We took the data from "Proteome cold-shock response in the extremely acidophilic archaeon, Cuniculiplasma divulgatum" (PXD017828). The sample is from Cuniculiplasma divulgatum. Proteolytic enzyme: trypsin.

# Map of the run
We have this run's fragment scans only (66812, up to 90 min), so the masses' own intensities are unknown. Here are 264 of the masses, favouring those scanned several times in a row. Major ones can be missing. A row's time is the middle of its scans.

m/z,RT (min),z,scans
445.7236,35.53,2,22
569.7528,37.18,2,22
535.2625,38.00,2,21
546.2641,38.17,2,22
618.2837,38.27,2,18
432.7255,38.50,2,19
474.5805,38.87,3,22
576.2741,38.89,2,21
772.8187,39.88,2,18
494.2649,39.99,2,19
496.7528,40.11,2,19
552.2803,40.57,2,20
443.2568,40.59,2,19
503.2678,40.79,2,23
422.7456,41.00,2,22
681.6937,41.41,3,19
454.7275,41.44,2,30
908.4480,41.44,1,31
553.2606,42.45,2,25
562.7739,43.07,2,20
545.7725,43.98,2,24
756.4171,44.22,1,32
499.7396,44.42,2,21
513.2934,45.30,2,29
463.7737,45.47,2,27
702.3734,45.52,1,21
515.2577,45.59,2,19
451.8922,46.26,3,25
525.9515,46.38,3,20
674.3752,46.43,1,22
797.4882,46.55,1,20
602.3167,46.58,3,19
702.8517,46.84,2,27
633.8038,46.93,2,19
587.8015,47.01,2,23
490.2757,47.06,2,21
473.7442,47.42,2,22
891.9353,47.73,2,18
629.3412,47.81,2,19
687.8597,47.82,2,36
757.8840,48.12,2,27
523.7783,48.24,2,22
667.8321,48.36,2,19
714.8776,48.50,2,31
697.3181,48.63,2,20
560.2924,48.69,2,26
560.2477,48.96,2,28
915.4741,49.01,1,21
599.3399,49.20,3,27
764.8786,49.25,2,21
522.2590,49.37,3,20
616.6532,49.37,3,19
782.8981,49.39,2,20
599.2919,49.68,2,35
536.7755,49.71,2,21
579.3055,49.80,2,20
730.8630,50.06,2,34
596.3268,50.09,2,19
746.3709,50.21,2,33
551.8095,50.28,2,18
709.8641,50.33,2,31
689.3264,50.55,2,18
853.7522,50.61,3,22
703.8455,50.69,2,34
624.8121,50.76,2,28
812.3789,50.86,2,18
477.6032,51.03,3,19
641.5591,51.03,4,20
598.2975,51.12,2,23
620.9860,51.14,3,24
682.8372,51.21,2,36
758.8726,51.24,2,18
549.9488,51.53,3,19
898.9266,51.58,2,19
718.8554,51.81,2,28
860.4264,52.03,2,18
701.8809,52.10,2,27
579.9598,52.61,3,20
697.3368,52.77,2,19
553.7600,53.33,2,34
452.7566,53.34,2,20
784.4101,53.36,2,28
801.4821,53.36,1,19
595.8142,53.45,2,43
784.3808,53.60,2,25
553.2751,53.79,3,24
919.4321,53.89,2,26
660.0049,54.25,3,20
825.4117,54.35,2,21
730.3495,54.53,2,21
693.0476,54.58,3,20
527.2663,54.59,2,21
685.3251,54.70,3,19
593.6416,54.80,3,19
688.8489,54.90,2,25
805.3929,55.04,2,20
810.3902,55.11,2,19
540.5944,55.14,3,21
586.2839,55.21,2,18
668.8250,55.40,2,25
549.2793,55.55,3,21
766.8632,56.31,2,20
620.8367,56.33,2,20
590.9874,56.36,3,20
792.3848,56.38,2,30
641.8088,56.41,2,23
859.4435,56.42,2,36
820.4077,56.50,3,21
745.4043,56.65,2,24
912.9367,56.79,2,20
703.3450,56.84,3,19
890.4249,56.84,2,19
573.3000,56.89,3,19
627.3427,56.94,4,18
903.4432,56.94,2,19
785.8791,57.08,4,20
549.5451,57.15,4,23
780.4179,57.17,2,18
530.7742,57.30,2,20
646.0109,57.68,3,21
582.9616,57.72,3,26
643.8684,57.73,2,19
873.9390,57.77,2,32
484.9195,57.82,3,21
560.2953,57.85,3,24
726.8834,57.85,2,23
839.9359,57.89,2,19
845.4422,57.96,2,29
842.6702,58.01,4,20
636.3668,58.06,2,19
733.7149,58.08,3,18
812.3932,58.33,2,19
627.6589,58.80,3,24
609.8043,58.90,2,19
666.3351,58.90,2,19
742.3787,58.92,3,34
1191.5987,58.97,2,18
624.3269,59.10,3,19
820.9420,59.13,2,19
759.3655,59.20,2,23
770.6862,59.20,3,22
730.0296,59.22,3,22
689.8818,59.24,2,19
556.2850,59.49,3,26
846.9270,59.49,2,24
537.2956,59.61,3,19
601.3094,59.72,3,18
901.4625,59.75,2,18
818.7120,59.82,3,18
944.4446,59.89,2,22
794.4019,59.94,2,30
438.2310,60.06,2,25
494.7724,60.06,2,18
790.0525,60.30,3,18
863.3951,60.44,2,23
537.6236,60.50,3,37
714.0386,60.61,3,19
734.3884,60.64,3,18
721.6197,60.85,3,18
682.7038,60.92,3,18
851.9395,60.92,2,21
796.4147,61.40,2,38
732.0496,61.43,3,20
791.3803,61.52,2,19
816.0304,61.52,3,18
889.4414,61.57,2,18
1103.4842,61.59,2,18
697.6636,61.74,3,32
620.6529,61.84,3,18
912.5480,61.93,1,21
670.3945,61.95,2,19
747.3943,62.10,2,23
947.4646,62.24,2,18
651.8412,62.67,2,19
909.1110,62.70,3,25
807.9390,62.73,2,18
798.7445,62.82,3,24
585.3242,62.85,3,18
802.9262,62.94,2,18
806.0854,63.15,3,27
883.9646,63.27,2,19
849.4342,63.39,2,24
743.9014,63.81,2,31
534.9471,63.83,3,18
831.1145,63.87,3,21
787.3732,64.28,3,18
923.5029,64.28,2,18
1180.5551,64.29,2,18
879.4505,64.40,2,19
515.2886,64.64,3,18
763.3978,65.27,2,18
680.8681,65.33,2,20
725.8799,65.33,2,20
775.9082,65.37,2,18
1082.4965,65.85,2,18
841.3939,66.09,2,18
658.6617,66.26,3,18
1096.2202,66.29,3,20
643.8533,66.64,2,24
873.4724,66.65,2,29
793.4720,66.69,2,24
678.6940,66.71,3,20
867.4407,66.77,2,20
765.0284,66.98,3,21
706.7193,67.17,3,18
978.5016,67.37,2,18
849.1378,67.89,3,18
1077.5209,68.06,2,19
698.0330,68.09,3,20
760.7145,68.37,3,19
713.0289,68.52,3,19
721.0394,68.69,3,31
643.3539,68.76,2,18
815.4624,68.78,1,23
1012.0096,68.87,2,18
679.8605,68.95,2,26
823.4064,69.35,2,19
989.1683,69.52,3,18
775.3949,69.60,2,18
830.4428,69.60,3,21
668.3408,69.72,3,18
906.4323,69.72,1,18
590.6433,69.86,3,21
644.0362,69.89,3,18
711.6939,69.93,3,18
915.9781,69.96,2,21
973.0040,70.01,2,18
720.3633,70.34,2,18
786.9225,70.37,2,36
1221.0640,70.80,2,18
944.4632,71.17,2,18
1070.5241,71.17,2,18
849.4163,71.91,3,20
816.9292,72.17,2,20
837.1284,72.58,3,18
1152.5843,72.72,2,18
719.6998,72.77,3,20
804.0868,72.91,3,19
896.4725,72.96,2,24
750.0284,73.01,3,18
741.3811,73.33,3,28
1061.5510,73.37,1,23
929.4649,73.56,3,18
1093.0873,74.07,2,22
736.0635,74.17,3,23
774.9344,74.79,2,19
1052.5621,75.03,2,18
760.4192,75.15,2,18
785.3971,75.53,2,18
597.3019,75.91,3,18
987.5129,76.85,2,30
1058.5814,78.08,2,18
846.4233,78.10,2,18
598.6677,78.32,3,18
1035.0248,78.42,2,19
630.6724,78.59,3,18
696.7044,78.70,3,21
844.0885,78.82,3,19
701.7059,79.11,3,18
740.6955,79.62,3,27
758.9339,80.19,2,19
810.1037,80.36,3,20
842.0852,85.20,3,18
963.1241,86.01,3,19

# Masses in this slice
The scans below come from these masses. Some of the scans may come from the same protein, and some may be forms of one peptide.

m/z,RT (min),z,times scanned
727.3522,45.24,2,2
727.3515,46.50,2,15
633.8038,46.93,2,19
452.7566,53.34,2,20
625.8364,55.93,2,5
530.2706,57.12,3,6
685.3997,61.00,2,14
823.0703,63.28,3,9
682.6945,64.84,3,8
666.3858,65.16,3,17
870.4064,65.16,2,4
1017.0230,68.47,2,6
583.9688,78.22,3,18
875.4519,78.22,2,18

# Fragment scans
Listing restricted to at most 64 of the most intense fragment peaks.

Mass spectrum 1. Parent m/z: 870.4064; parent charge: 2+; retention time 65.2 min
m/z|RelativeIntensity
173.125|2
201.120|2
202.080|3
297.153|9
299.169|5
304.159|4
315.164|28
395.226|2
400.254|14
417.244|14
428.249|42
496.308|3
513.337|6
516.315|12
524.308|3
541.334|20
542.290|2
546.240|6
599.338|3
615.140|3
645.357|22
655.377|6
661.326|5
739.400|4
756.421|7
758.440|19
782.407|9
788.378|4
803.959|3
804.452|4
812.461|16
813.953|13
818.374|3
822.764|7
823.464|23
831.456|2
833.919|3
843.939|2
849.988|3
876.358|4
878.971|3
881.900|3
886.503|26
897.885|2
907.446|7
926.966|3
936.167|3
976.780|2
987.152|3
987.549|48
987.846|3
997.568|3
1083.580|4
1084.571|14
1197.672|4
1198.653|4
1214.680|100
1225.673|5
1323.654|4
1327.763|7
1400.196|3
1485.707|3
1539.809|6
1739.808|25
Proposed peptide: SMVVNDLYDWQDVR, probability 0.60; or anything else, probability 0.40
Source protein: Bifunctional 4-alpha-glucanotransferase/amylo-alpha-1,6-glucosidase (CPM_0178, A0A1N5SFX9), if the peptide is right
Fragment matches:
- 818.37: y(6)
- 1739.81: prec

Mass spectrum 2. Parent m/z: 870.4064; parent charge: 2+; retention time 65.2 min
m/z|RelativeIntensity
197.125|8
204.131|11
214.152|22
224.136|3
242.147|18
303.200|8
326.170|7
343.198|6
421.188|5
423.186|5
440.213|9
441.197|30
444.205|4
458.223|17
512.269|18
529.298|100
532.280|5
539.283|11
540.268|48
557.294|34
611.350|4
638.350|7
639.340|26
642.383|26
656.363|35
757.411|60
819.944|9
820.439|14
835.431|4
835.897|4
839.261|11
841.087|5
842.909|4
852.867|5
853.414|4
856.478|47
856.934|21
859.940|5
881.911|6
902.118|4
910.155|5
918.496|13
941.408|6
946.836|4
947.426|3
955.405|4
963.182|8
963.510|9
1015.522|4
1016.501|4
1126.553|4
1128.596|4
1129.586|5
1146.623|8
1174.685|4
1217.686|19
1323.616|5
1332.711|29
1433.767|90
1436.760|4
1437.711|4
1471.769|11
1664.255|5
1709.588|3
Proposed peptide: SMVVNDLYDWQDVR, probability 0.60; or anything else, probability 0.40
Source protein: Bifunctional 4-alpha-glucanotransferase/amylo-alpha-1,6-glucosidase (CPM_0178, A0A1N5SFX9), if the peptide is right
Fragment matches:
- 1323.62: y(10)

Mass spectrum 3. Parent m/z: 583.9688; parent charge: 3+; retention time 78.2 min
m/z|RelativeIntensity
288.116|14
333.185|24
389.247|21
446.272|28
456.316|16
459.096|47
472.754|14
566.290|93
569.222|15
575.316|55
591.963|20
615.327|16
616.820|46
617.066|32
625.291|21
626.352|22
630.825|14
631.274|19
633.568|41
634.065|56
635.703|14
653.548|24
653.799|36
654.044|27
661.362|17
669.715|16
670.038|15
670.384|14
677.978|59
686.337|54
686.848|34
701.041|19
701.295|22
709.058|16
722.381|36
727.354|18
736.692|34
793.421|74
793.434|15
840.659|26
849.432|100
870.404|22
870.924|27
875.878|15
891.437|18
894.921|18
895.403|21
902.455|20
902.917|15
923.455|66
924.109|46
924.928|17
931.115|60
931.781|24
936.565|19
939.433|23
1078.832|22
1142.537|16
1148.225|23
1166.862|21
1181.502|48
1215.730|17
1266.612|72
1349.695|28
Proposed peptide: ADTLGSLEAVAFELGTR, probability 0.90
Source protein: Translation initiation factor IF-2 (CPM_1340, A0A1N5VDE8)
Fragment matches:
- 288.12: b(3)
- 333.19: y(3)
- 446.27: y(4)
- 575.32: y(5)
- 722.38: y(6)
- 793.42: y(7)
- 1349.70: y(13)

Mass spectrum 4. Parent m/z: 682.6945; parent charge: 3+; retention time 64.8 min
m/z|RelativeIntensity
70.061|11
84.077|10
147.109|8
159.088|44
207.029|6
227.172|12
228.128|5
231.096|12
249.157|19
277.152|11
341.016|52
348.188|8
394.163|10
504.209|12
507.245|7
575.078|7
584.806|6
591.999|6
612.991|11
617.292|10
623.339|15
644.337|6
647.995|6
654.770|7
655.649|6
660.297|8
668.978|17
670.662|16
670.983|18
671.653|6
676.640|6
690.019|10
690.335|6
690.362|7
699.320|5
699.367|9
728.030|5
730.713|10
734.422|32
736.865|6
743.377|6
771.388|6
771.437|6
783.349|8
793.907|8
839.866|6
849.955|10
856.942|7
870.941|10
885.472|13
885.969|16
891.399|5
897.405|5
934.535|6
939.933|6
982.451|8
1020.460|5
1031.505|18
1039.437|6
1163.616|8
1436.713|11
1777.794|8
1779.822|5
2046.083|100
Proposed peptide: LYAIINQLYQHNLTADR, probability 0.60; or anything else, probability 0.40
Source protein: Translation initiation factor IF-2 (CPM_1340, A0A1N5VDE8), if the peptide is right
Fragment matches:
- 249.16: a(2)
- 277.15: b(2)
- 348.19: b(3)
- 736.87: y(12)^2
- 849.96: y(14)^2
- 885.47: y(15)^2
- 885.97: y(15)^2 isotope
- 2046.08: prec

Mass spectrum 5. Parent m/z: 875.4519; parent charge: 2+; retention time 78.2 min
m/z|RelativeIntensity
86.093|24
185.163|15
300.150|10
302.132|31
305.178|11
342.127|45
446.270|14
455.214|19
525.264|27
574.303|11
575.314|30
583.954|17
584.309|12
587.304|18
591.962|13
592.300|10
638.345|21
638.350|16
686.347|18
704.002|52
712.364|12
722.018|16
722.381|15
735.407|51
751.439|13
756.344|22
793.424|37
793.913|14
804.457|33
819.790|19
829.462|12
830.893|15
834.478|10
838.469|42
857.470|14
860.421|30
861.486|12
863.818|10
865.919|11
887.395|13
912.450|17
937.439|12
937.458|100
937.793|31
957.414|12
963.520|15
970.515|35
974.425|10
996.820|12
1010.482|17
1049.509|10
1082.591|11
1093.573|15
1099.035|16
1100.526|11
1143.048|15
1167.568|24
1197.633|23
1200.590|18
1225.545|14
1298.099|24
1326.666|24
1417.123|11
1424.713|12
The same neutral mass as scan 3, in a different charge state and at about the same time. Recurring here: that scan's y(4), y(5), y(6) and y(7).
Proposed peptide: ADTLGSLEAVAFELGTR, probability 0.90
Source protein: Translation initiation factor IF-2 (CPM_1340, A0A1N5VDE8)
Fragment matches:
- 446.27: y(4)
- 575.31: y(5)
- 722.38: y(6)
- 793.42: y(7)
- 963.52: y(9)

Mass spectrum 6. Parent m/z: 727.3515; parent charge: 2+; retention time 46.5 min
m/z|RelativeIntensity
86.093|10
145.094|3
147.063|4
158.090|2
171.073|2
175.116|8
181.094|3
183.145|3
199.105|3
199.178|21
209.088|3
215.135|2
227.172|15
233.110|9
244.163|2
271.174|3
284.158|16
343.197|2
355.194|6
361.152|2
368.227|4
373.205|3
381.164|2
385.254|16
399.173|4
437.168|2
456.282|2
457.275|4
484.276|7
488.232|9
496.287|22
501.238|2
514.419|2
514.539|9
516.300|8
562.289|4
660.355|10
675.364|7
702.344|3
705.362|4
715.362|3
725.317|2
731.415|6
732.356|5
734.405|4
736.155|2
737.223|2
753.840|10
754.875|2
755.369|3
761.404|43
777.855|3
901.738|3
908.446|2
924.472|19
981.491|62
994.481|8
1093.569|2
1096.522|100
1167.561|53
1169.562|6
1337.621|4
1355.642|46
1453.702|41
Proposed peptide: TGMAVYVNTSEGPK, probability 0.90
Source protein: Translation initiation factor IF-2 (CPM_1340, A0A1N5VDE8)
Fragment matches:
- 244.16: y(2)
- 284.16: y(3)-NH3
- 361.15: b(4)
- 732.36: y(7)
- 994.48: y(9)
- 1093.57: y(10)
- 1453.70: prec

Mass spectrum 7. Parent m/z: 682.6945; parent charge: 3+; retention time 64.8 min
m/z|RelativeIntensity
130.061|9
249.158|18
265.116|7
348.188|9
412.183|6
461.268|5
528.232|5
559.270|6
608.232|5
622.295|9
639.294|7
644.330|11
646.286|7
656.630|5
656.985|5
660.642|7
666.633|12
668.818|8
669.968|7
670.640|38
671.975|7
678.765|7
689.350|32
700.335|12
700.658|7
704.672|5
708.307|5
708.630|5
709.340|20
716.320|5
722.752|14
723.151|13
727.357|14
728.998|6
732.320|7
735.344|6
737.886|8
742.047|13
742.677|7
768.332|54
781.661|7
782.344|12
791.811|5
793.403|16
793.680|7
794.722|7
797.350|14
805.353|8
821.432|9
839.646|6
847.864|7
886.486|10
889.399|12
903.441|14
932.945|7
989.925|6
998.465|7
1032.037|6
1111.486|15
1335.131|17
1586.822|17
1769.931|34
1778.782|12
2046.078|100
Proposed peptide: LYAIINQLYQHNLTADR, probability 0.90
Source protein: Translation initiation factor IF-2 (CPM_1340, A0A1N5VDE8)
Fragment matches:
- 249.16: a(2)
- 348.19: b(3)
- 461.27: b(4)
- 559.27: y(9)^2
- 689.35: y(6)
- 793.40: y(13)^2
- 1769.93: y(15)

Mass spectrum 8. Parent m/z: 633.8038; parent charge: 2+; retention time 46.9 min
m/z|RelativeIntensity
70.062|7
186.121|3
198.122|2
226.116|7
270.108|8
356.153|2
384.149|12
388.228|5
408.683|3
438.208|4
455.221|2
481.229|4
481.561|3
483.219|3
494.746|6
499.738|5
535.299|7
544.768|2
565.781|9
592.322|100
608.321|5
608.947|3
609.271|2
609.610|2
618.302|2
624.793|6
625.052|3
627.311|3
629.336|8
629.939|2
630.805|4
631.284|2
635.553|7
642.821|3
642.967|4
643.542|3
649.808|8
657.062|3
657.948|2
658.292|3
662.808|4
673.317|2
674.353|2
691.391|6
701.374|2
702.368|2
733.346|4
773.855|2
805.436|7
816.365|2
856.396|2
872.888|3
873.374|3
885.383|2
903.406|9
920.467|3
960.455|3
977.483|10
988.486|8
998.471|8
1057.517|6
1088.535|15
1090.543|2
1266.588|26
Proposed peptide: QEYIDELDNK, probability 0.60; or anything else, probability 0.40
Source protein: Translation initiation factor IF-2 (CPM_1340, A0A1N5VDE8), if the peptide is right
Fragment matches:
- 618.30: y(5)
- 624.79: prec-H2O^2
- 631.28: b(5)-H2O
- 733.35: y(6)
- 1266.59: prec

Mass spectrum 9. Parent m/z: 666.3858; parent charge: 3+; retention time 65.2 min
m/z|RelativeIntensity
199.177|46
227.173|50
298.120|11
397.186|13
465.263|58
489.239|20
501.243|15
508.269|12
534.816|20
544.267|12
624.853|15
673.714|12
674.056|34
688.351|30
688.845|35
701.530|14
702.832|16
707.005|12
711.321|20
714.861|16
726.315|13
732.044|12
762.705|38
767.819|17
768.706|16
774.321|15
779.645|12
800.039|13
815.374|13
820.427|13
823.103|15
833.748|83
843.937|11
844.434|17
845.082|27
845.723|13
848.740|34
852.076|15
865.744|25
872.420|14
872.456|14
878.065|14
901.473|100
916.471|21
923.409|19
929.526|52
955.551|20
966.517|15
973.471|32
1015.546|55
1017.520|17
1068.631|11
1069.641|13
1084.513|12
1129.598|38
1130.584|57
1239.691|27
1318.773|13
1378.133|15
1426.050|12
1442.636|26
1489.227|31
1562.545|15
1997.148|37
Proposed peptide: IAISDKLDVIPGTTLIEAK, probability 0.60; or anything else, probability 0.40
Source protein: Translation initiation factor IF-2 (CPM_1340, A0A1N5VDE8), if the peptide is right
Fragment matches:
- 465.26: y(9)^2
- 534.82: b(10)^2
- 929.53: y(9)
- 955.55: b(9)
- 1068.63: b(10)
- 1069.64: b(10) isotope
- 1239.69: y(12)-NH3
- 1997.15: prec

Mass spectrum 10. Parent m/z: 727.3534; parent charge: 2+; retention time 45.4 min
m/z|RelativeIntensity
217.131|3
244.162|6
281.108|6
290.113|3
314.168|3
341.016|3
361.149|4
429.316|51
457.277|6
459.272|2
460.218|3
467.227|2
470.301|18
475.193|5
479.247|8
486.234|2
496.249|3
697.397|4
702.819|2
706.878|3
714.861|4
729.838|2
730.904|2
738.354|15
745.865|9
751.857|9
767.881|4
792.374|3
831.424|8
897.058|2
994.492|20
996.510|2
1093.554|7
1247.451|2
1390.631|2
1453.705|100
The same precursor as scan 6. Shared peaks include that scan's b(4), y(2), y(9) and y(10).
Proposed peptide: TGMAVYVNTSEGPK, probability 0.90
Source protein: Translation initiation factor IF-2 (CPM_1340, A0A1N5VDE8)
Fragment matches:
- 244.16: y(2)
- 290.11: b(3)
- 361.15: b(4)
- 460.22: b(5)
- 831.42: y(8)
- 994.49: y(9)
- 1093.55: y(10)

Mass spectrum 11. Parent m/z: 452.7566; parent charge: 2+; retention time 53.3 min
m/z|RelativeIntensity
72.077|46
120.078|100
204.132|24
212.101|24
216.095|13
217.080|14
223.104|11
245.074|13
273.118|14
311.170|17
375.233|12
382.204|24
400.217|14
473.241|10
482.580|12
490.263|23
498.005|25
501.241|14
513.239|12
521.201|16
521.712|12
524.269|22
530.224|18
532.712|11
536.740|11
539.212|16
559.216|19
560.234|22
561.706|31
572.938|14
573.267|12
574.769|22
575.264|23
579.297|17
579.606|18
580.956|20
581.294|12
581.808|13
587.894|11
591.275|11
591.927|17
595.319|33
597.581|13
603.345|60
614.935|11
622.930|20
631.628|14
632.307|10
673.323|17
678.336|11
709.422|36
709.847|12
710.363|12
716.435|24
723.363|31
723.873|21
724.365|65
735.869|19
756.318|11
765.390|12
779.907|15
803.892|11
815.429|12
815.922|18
Proposed peptide: TSILDSIR, probability 0.90
Source protein: Translation initiation factor IF-2 (CPM_1340, A0A1N5VDE8)
Fragment matches:
- 375.23: y(3)
- 473.24: y(4)-NH3
- 490.26: y(4)
- 603.35: y(5)
- 716.44: y(6)

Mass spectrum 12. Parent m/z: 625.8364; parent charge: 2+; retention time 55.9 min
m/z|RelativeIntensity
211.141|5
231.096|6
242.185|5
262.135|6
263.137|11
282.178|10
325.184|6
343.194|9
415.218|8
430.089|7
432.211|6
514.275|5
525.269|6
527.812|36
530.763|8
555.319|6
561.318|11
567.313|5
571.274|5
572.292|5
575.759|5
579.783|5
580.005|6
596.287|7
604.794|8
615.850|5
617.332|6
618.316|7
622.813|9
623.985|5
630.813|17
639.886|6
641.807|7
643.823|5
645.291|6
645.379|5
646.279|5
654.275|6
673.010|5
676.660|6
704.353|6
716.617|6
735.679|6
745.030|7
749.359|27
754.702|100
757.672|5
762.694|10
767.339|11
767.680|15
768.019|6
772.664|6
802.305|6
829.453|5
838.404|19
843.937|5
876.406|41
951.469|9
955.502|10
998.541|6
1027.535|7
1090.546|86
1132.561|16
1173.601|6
Proposed peptide: DLENVLKEYK, probability 0.40; or anything else, probability 0.60
Source protein: CopG family transcriptional regulator (CPM_0593, A0A1N5TL00), if the peptide is right
Fragment matches:
- 567.31: y(4)
- 571.27: b(5)
- 617.33: prec-NH3^2

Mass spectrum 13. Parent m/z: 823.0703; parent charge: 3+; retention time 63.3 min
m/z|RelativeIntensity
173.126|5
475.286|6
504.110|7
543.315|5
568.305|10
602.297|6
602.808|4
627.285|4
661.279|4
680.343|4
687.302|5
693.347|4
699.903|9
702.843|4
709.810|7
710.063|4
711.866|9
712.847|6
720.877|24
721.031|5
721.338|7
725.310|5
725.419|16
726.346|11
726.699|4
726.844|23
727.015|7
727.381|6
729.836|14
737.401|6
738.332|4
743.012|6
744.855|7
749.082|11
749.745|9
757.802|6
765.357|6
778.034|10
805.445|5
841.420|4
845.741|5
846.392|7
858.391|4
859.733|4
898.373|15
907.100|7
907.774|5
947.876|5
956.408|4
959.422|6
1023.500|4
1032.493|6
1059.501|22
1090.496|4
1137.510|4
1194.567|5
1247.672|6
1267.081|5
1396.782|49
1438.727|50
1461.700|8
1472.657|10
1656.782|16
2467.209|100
Proposed peptide: no confident match

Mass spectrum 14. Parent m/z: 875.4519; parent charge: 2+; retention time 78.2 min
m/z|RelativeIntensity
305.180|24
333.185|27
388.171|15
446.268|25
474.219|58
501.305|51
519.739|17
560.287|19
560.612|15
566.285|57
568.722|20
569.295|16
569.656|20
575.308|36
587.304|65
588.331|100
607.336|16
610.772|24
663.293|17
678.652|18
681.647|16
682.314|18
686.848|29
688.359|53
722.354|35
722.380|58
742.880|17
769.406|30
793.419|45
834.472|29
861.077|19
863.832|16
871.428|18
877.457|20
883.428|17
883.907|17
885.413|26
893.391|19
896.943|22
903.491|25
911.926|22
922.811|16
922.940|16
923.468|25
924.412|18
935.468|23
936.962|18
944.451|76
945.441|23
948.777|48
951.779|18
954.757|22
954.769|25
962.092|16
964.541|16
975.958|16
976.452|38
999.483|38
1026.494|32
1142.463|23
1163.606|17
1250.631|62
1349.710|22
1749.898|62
The same precursor as scan 5 and at about the same time. Shared peaks include scan 5's y(4), y(5), y(6) and y(7).
Proposed peptide: ADTLGSLEAVAFELGTR, probability 0.90
Source protein: Translation initiation factor IF-2 (CPM_1340, A0A1N5VDE8)
Fragment matches:
- 333.19: y(3)
- 446.27: y(4)
- 575.31: y(5)
- 722.38: y(6)
- 793.42: y(7)
- 1349.71: y(13)
- 1749.90: prec

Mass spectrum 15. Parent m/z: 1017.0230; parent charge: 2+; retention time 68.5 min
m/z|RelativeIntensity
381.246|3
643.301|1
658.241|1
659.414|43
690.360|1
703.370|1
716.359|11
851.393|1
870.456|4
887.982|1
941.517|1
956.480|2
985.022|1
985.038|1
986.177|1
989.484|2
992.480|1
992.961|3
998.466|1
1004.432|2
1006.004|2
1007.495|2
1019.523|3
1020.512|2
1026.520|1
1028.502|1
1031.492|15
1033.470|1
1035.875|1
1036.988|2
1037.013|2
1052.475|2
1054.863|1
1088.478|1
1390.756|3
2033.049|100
Proposed peptide: QISADQPIYVDITEDVVK, probability 0.60; or anything else, probability 0.40
Source protein: Translation initiation factor IF-2 (CPM_1340, A0A1N5VDE8), if the peptide is right
Fragment matches:
- 643.30: b(6)
- 690.36: y(6)
- 1390.76: y(12)
- 2033.05: prec

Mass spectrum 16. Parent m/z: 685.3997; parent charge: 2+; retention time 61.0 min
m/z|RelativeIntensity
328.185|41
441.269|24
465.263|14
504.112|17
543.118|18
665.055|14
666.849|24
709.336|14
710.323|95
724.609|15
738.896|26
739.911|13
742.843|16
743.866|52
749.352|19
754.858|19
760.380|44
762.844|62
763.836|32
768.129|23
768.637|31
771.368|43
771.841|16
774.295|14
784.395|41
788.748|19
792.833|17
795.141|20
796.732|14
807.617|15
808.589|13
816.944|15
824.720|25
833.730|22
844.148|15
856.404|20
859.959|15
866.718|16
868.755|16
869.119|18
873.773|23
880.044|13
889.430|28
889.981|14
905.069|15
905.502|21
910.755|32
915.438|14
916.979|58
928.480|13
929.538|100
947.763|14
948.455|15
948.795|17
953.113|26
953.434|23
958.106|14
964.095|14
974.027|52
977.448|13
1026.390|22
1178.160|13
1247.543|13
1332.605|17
Proposed peptide: LDVIPGTTLIEAK, probability 0.60; or anything else, probability 0.40
Source protein: Translation initiation factor IF-2 (CPM_1340, A0A1N5VDE8), if the peptide is right
Fragment matches:
- 328.19: b(3)
- 441.27: b(4)
- 465.26: y(9)^2
- 929.54: y(9)

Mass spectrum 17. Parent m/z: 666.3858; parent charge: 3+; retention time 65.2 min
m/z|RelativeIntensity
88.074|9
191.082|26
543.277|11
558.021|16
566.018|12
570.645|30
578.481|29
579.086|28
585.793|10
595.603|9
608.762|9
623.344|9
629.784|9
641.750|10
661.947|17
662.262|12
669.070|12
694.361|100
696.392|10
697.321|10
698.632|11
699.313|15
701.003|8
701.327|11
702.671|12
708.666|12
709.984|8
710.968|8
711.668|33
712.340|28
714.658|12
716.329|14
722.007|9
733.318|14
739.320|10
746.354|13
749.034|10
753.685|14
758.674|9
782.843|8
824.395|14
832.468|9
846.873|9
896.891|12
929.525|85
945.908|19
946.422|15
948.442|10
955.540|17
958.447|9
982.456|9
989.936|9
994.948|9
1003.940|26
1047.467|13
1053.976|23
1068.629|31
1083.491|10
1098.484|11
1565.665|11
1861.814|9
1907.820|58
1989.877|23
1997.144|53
Proposed peptide: IAISDKLDVIPGTTLIEAK, probability 0.60; or anything else, probability 0.40
Source protein: Translation initiation factor IF-2 (CPM_1340, A0A1N5VDE8), if the peptide is right
Fragment matches:
- 832.47: y(8)
- 929.53: y(9)
- 955.54: b(9)
- 1068.63: b(10)
- 1997.14: prec

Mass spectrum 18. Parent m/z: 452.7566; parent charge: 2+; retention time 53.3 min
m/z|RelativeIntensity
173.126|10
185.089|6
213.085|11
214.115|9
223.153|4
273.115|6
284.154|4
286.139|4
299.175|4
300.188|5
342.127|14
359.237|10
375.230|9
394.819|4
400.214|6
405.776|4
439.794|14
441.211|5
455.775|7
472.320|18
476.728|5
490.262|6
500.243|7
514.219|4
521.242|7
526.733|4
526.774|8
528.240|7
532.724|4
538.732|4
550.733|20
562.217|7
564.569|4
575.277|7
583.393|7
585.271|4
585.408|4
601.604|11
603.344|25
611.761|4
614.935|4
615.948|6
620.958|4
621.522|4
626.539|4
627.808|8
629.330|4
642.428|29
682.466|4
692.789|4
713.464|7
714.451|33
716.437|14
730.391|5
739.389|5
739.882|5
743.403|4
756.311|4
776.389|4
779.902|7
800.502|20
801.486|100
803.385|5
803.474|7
The same precursor as scan 11 and at about the same time. Shared peaks include that scan's y(3), y(4), y(5) and y(6).
Proposed peptide: TSILDSIR, probability 0.90
Source protein: Translation initiation factor IF-2 (CPM_1340, A0A1N5VDE8)
Fragment matches:
- 375.23: y(3)
- 490.26: y(4)
- 603.34: y(5)
- 716.44: y(6)
- 730.39: b(7)
- 803.47: y(7)

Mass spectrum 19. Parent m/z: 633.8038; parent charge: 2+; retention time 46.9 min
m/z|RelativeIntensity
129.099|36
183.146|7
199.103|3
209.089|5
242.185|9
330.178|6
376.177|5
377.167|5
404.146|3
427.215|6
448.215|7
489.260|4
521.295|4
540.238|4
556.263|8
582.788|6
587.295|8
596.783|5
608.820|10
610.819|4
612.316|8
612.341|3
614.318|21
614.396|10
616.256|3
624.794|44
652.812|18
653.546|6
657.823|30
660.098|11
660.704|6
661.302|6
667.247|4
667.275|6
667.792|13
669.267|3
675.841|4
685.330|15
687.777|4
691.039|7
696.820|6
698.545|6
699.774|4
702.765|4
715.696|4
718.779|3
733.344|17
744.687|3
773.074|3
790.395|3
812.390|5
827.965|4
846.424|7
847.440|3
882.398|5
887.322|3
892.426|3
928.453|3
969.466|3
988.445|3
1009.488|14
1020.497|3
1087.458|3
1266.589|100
Proposed peptide: QEYIDELDNK, probability 0.90
Source protein: Translation initiation factor IF-2 (CPM_1340, A0A1N5VDE8)
Fragment matches:
- 376.18: y(3)
- 404.15: b(3)-NH3
- 489.26: y(4)
- 624.79: prec-H2O^2
- 733.34: y(6)
- 846.42: y(7)
- 988.45: b(8)-H2O
- 1009.49: y(8)
- 1266.59: prec

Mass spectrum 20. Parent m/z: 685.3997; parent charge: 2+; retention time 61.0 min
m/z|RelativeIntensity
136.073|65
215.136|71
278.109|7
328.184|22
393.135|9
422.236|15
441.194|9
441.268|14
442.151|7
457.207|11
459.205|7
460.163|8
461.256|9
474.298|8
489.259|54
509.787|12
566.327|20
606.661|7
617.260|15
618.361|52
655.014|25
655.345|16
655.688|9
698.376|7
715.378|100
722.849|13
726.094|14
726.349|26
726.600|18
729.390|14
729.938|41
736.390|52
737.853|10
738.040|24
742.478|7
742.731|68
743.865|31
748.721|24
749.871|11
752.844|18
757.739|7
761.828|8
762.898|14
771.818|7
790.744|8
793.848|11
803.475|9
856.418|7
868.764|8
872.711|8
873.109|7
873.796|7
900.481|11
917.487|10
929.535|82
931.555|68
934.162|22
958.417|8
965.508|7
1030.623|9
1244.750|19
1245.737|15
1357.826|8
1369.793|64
Proposed peptide: LDVIPGTTLIEAK, probability 0.60; or anything else, probability 0.40
Source protein: Translation initiation factor IF-2 (CPM_1340, A0A1N5VDE8), if the peptide is right
Fragment matches:
- 328.18: b(3)
- 441.27: b(4)
- 929.54: y(9)
- 1369.79: prec

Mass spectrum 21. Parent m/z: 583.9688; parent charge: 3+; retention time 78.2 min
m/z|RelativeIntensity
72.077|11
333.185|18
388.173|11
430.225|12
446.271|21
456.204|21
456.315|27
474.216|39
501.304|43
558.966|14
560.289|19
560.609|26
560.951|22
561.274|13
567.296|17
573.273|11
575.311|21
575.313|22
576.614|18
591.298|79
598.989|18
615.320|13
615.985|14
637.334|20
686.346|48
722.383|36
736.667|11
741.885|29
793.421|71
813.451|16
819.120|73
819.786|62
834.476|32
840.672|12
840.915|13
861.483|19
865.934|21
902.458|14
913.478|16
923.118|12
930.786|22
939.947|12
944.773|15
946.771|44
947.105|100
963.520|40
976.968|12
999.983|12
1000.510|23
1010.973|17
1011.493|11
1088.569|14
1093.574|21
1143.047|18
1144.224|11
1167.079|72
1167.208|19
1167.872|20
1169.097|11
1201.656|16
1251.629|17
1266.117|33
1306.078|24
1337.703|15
The same precursor as scan 3 and at about the same time. Shared peaks include scan 3's y(3), y(4), y(5), y(6) and y(7).
Proposed peptide: ADTLGSLEAVAFELGTR, probability 0.90
Source protein: Translation initiation factor IF-2 (CPM_1340, A0A1N5VDE8)
Fragment matches:
- 333.19: y(3)
- 446.27: y(4)
- 560.29: y(16)^3
- 575.31: y(5)
- 722.38: y(6)
- 793.42: y(7)
- 963.52: y(9)

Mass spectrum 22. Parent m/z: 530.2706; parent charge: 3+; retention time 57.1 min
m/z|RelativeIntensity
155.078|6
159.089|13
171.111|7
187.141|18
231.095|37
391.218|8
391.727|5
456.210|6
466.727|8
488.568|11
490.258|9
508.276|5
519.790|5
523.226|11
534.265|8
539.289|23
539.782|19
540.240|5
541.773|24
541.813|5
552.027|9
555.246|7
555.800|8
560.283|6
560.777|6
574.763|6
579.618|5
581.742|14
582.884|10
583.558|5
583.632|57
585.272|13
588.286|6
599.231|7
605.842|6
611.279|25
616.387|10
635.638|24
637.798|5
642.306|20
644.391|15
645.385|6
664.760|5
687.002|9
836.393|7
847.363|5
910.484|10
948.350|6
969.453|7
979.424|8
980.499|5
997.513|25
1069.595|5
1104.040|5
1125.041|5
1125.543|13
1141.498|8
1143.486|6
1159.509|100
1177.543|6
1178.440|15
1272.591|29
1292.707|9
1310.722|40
Proposed peptide: unknown

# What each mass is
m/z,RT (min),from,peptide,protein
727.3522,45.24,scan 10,TGMAVYVNTSEGPK,Translation initiation factor IF-2 (A0A1N5VDE8)
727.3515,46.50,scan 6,TGMAVYVNTSEGPK,Translation initiation factor IF-2 (A0A1N5VDE8)
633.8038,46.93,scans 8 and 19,QEYIDELDNK,Translation initiation factor IF-2 (A0A1N5VDE8)
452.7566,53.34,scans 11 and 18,TSILDSIR,Translation initiation factor IF-2 (A0A1N5VDE8)
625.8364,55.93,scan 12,DLENVLKEYK (only a guess),"CopG family transcriptional regulator (A0A1N5TL00), if the peptide is right"
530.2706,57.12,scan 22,unassigned,-
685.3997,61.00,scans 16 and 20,LDVIPGTTLIEAK (uncertain),"Translation initiation factor IF-2 (A0A1N5VDE8), if the peptide is right"
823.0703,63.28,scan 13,unassigned,-
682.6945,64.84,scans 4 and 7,LYAIINQLYQHNLTADR,Translation initiation factor IF-2 (A0A1N5VDE8)
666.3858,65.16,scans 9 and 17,IAISDKLDVIPGTTLIEAK (uncertain),"Translation initiation factor IF-2 (A0A1N5VDE8), if the peptide is right"
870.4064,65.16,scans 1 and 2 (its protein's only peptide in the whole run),SMVVNDLYDWQDVR (uncertain),"Bifunctional 4-alpha-glucanotransferase/amylo-alpha-1,6-glucosidase (A0A1N5SFX9), if the peptide is right (rests on one peptide)"
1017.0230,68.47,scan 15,QISADQPIYVDITEDVVK (uncertain),"Translation initiation factor IF-2 (A0A1N5VDE8), if the peptide is right"
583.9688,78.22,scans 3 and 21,ADTLGSLEAVAFELGTR,Translation initiation factor IF-2 (A0A1N5VDE8)
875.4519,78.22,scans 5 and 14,ADTLGSLEAVAFELGTR,Translation initiation factor IF-2 (A0A1N5VDE8)

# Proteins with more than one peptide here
- Scans 3, 5, 6, 7, 10, 11, 14, 18, 19 and 21: 5 peptides of Translation initiation factor IF-2 (CPM_1340, A0A1N5VDE8). These scans cover residues 20-27, 154-180, 258-271 and 350-366 of its 580 residues. Scans 4, 8, 9, 15, 16, 17 and 20 may belong here too.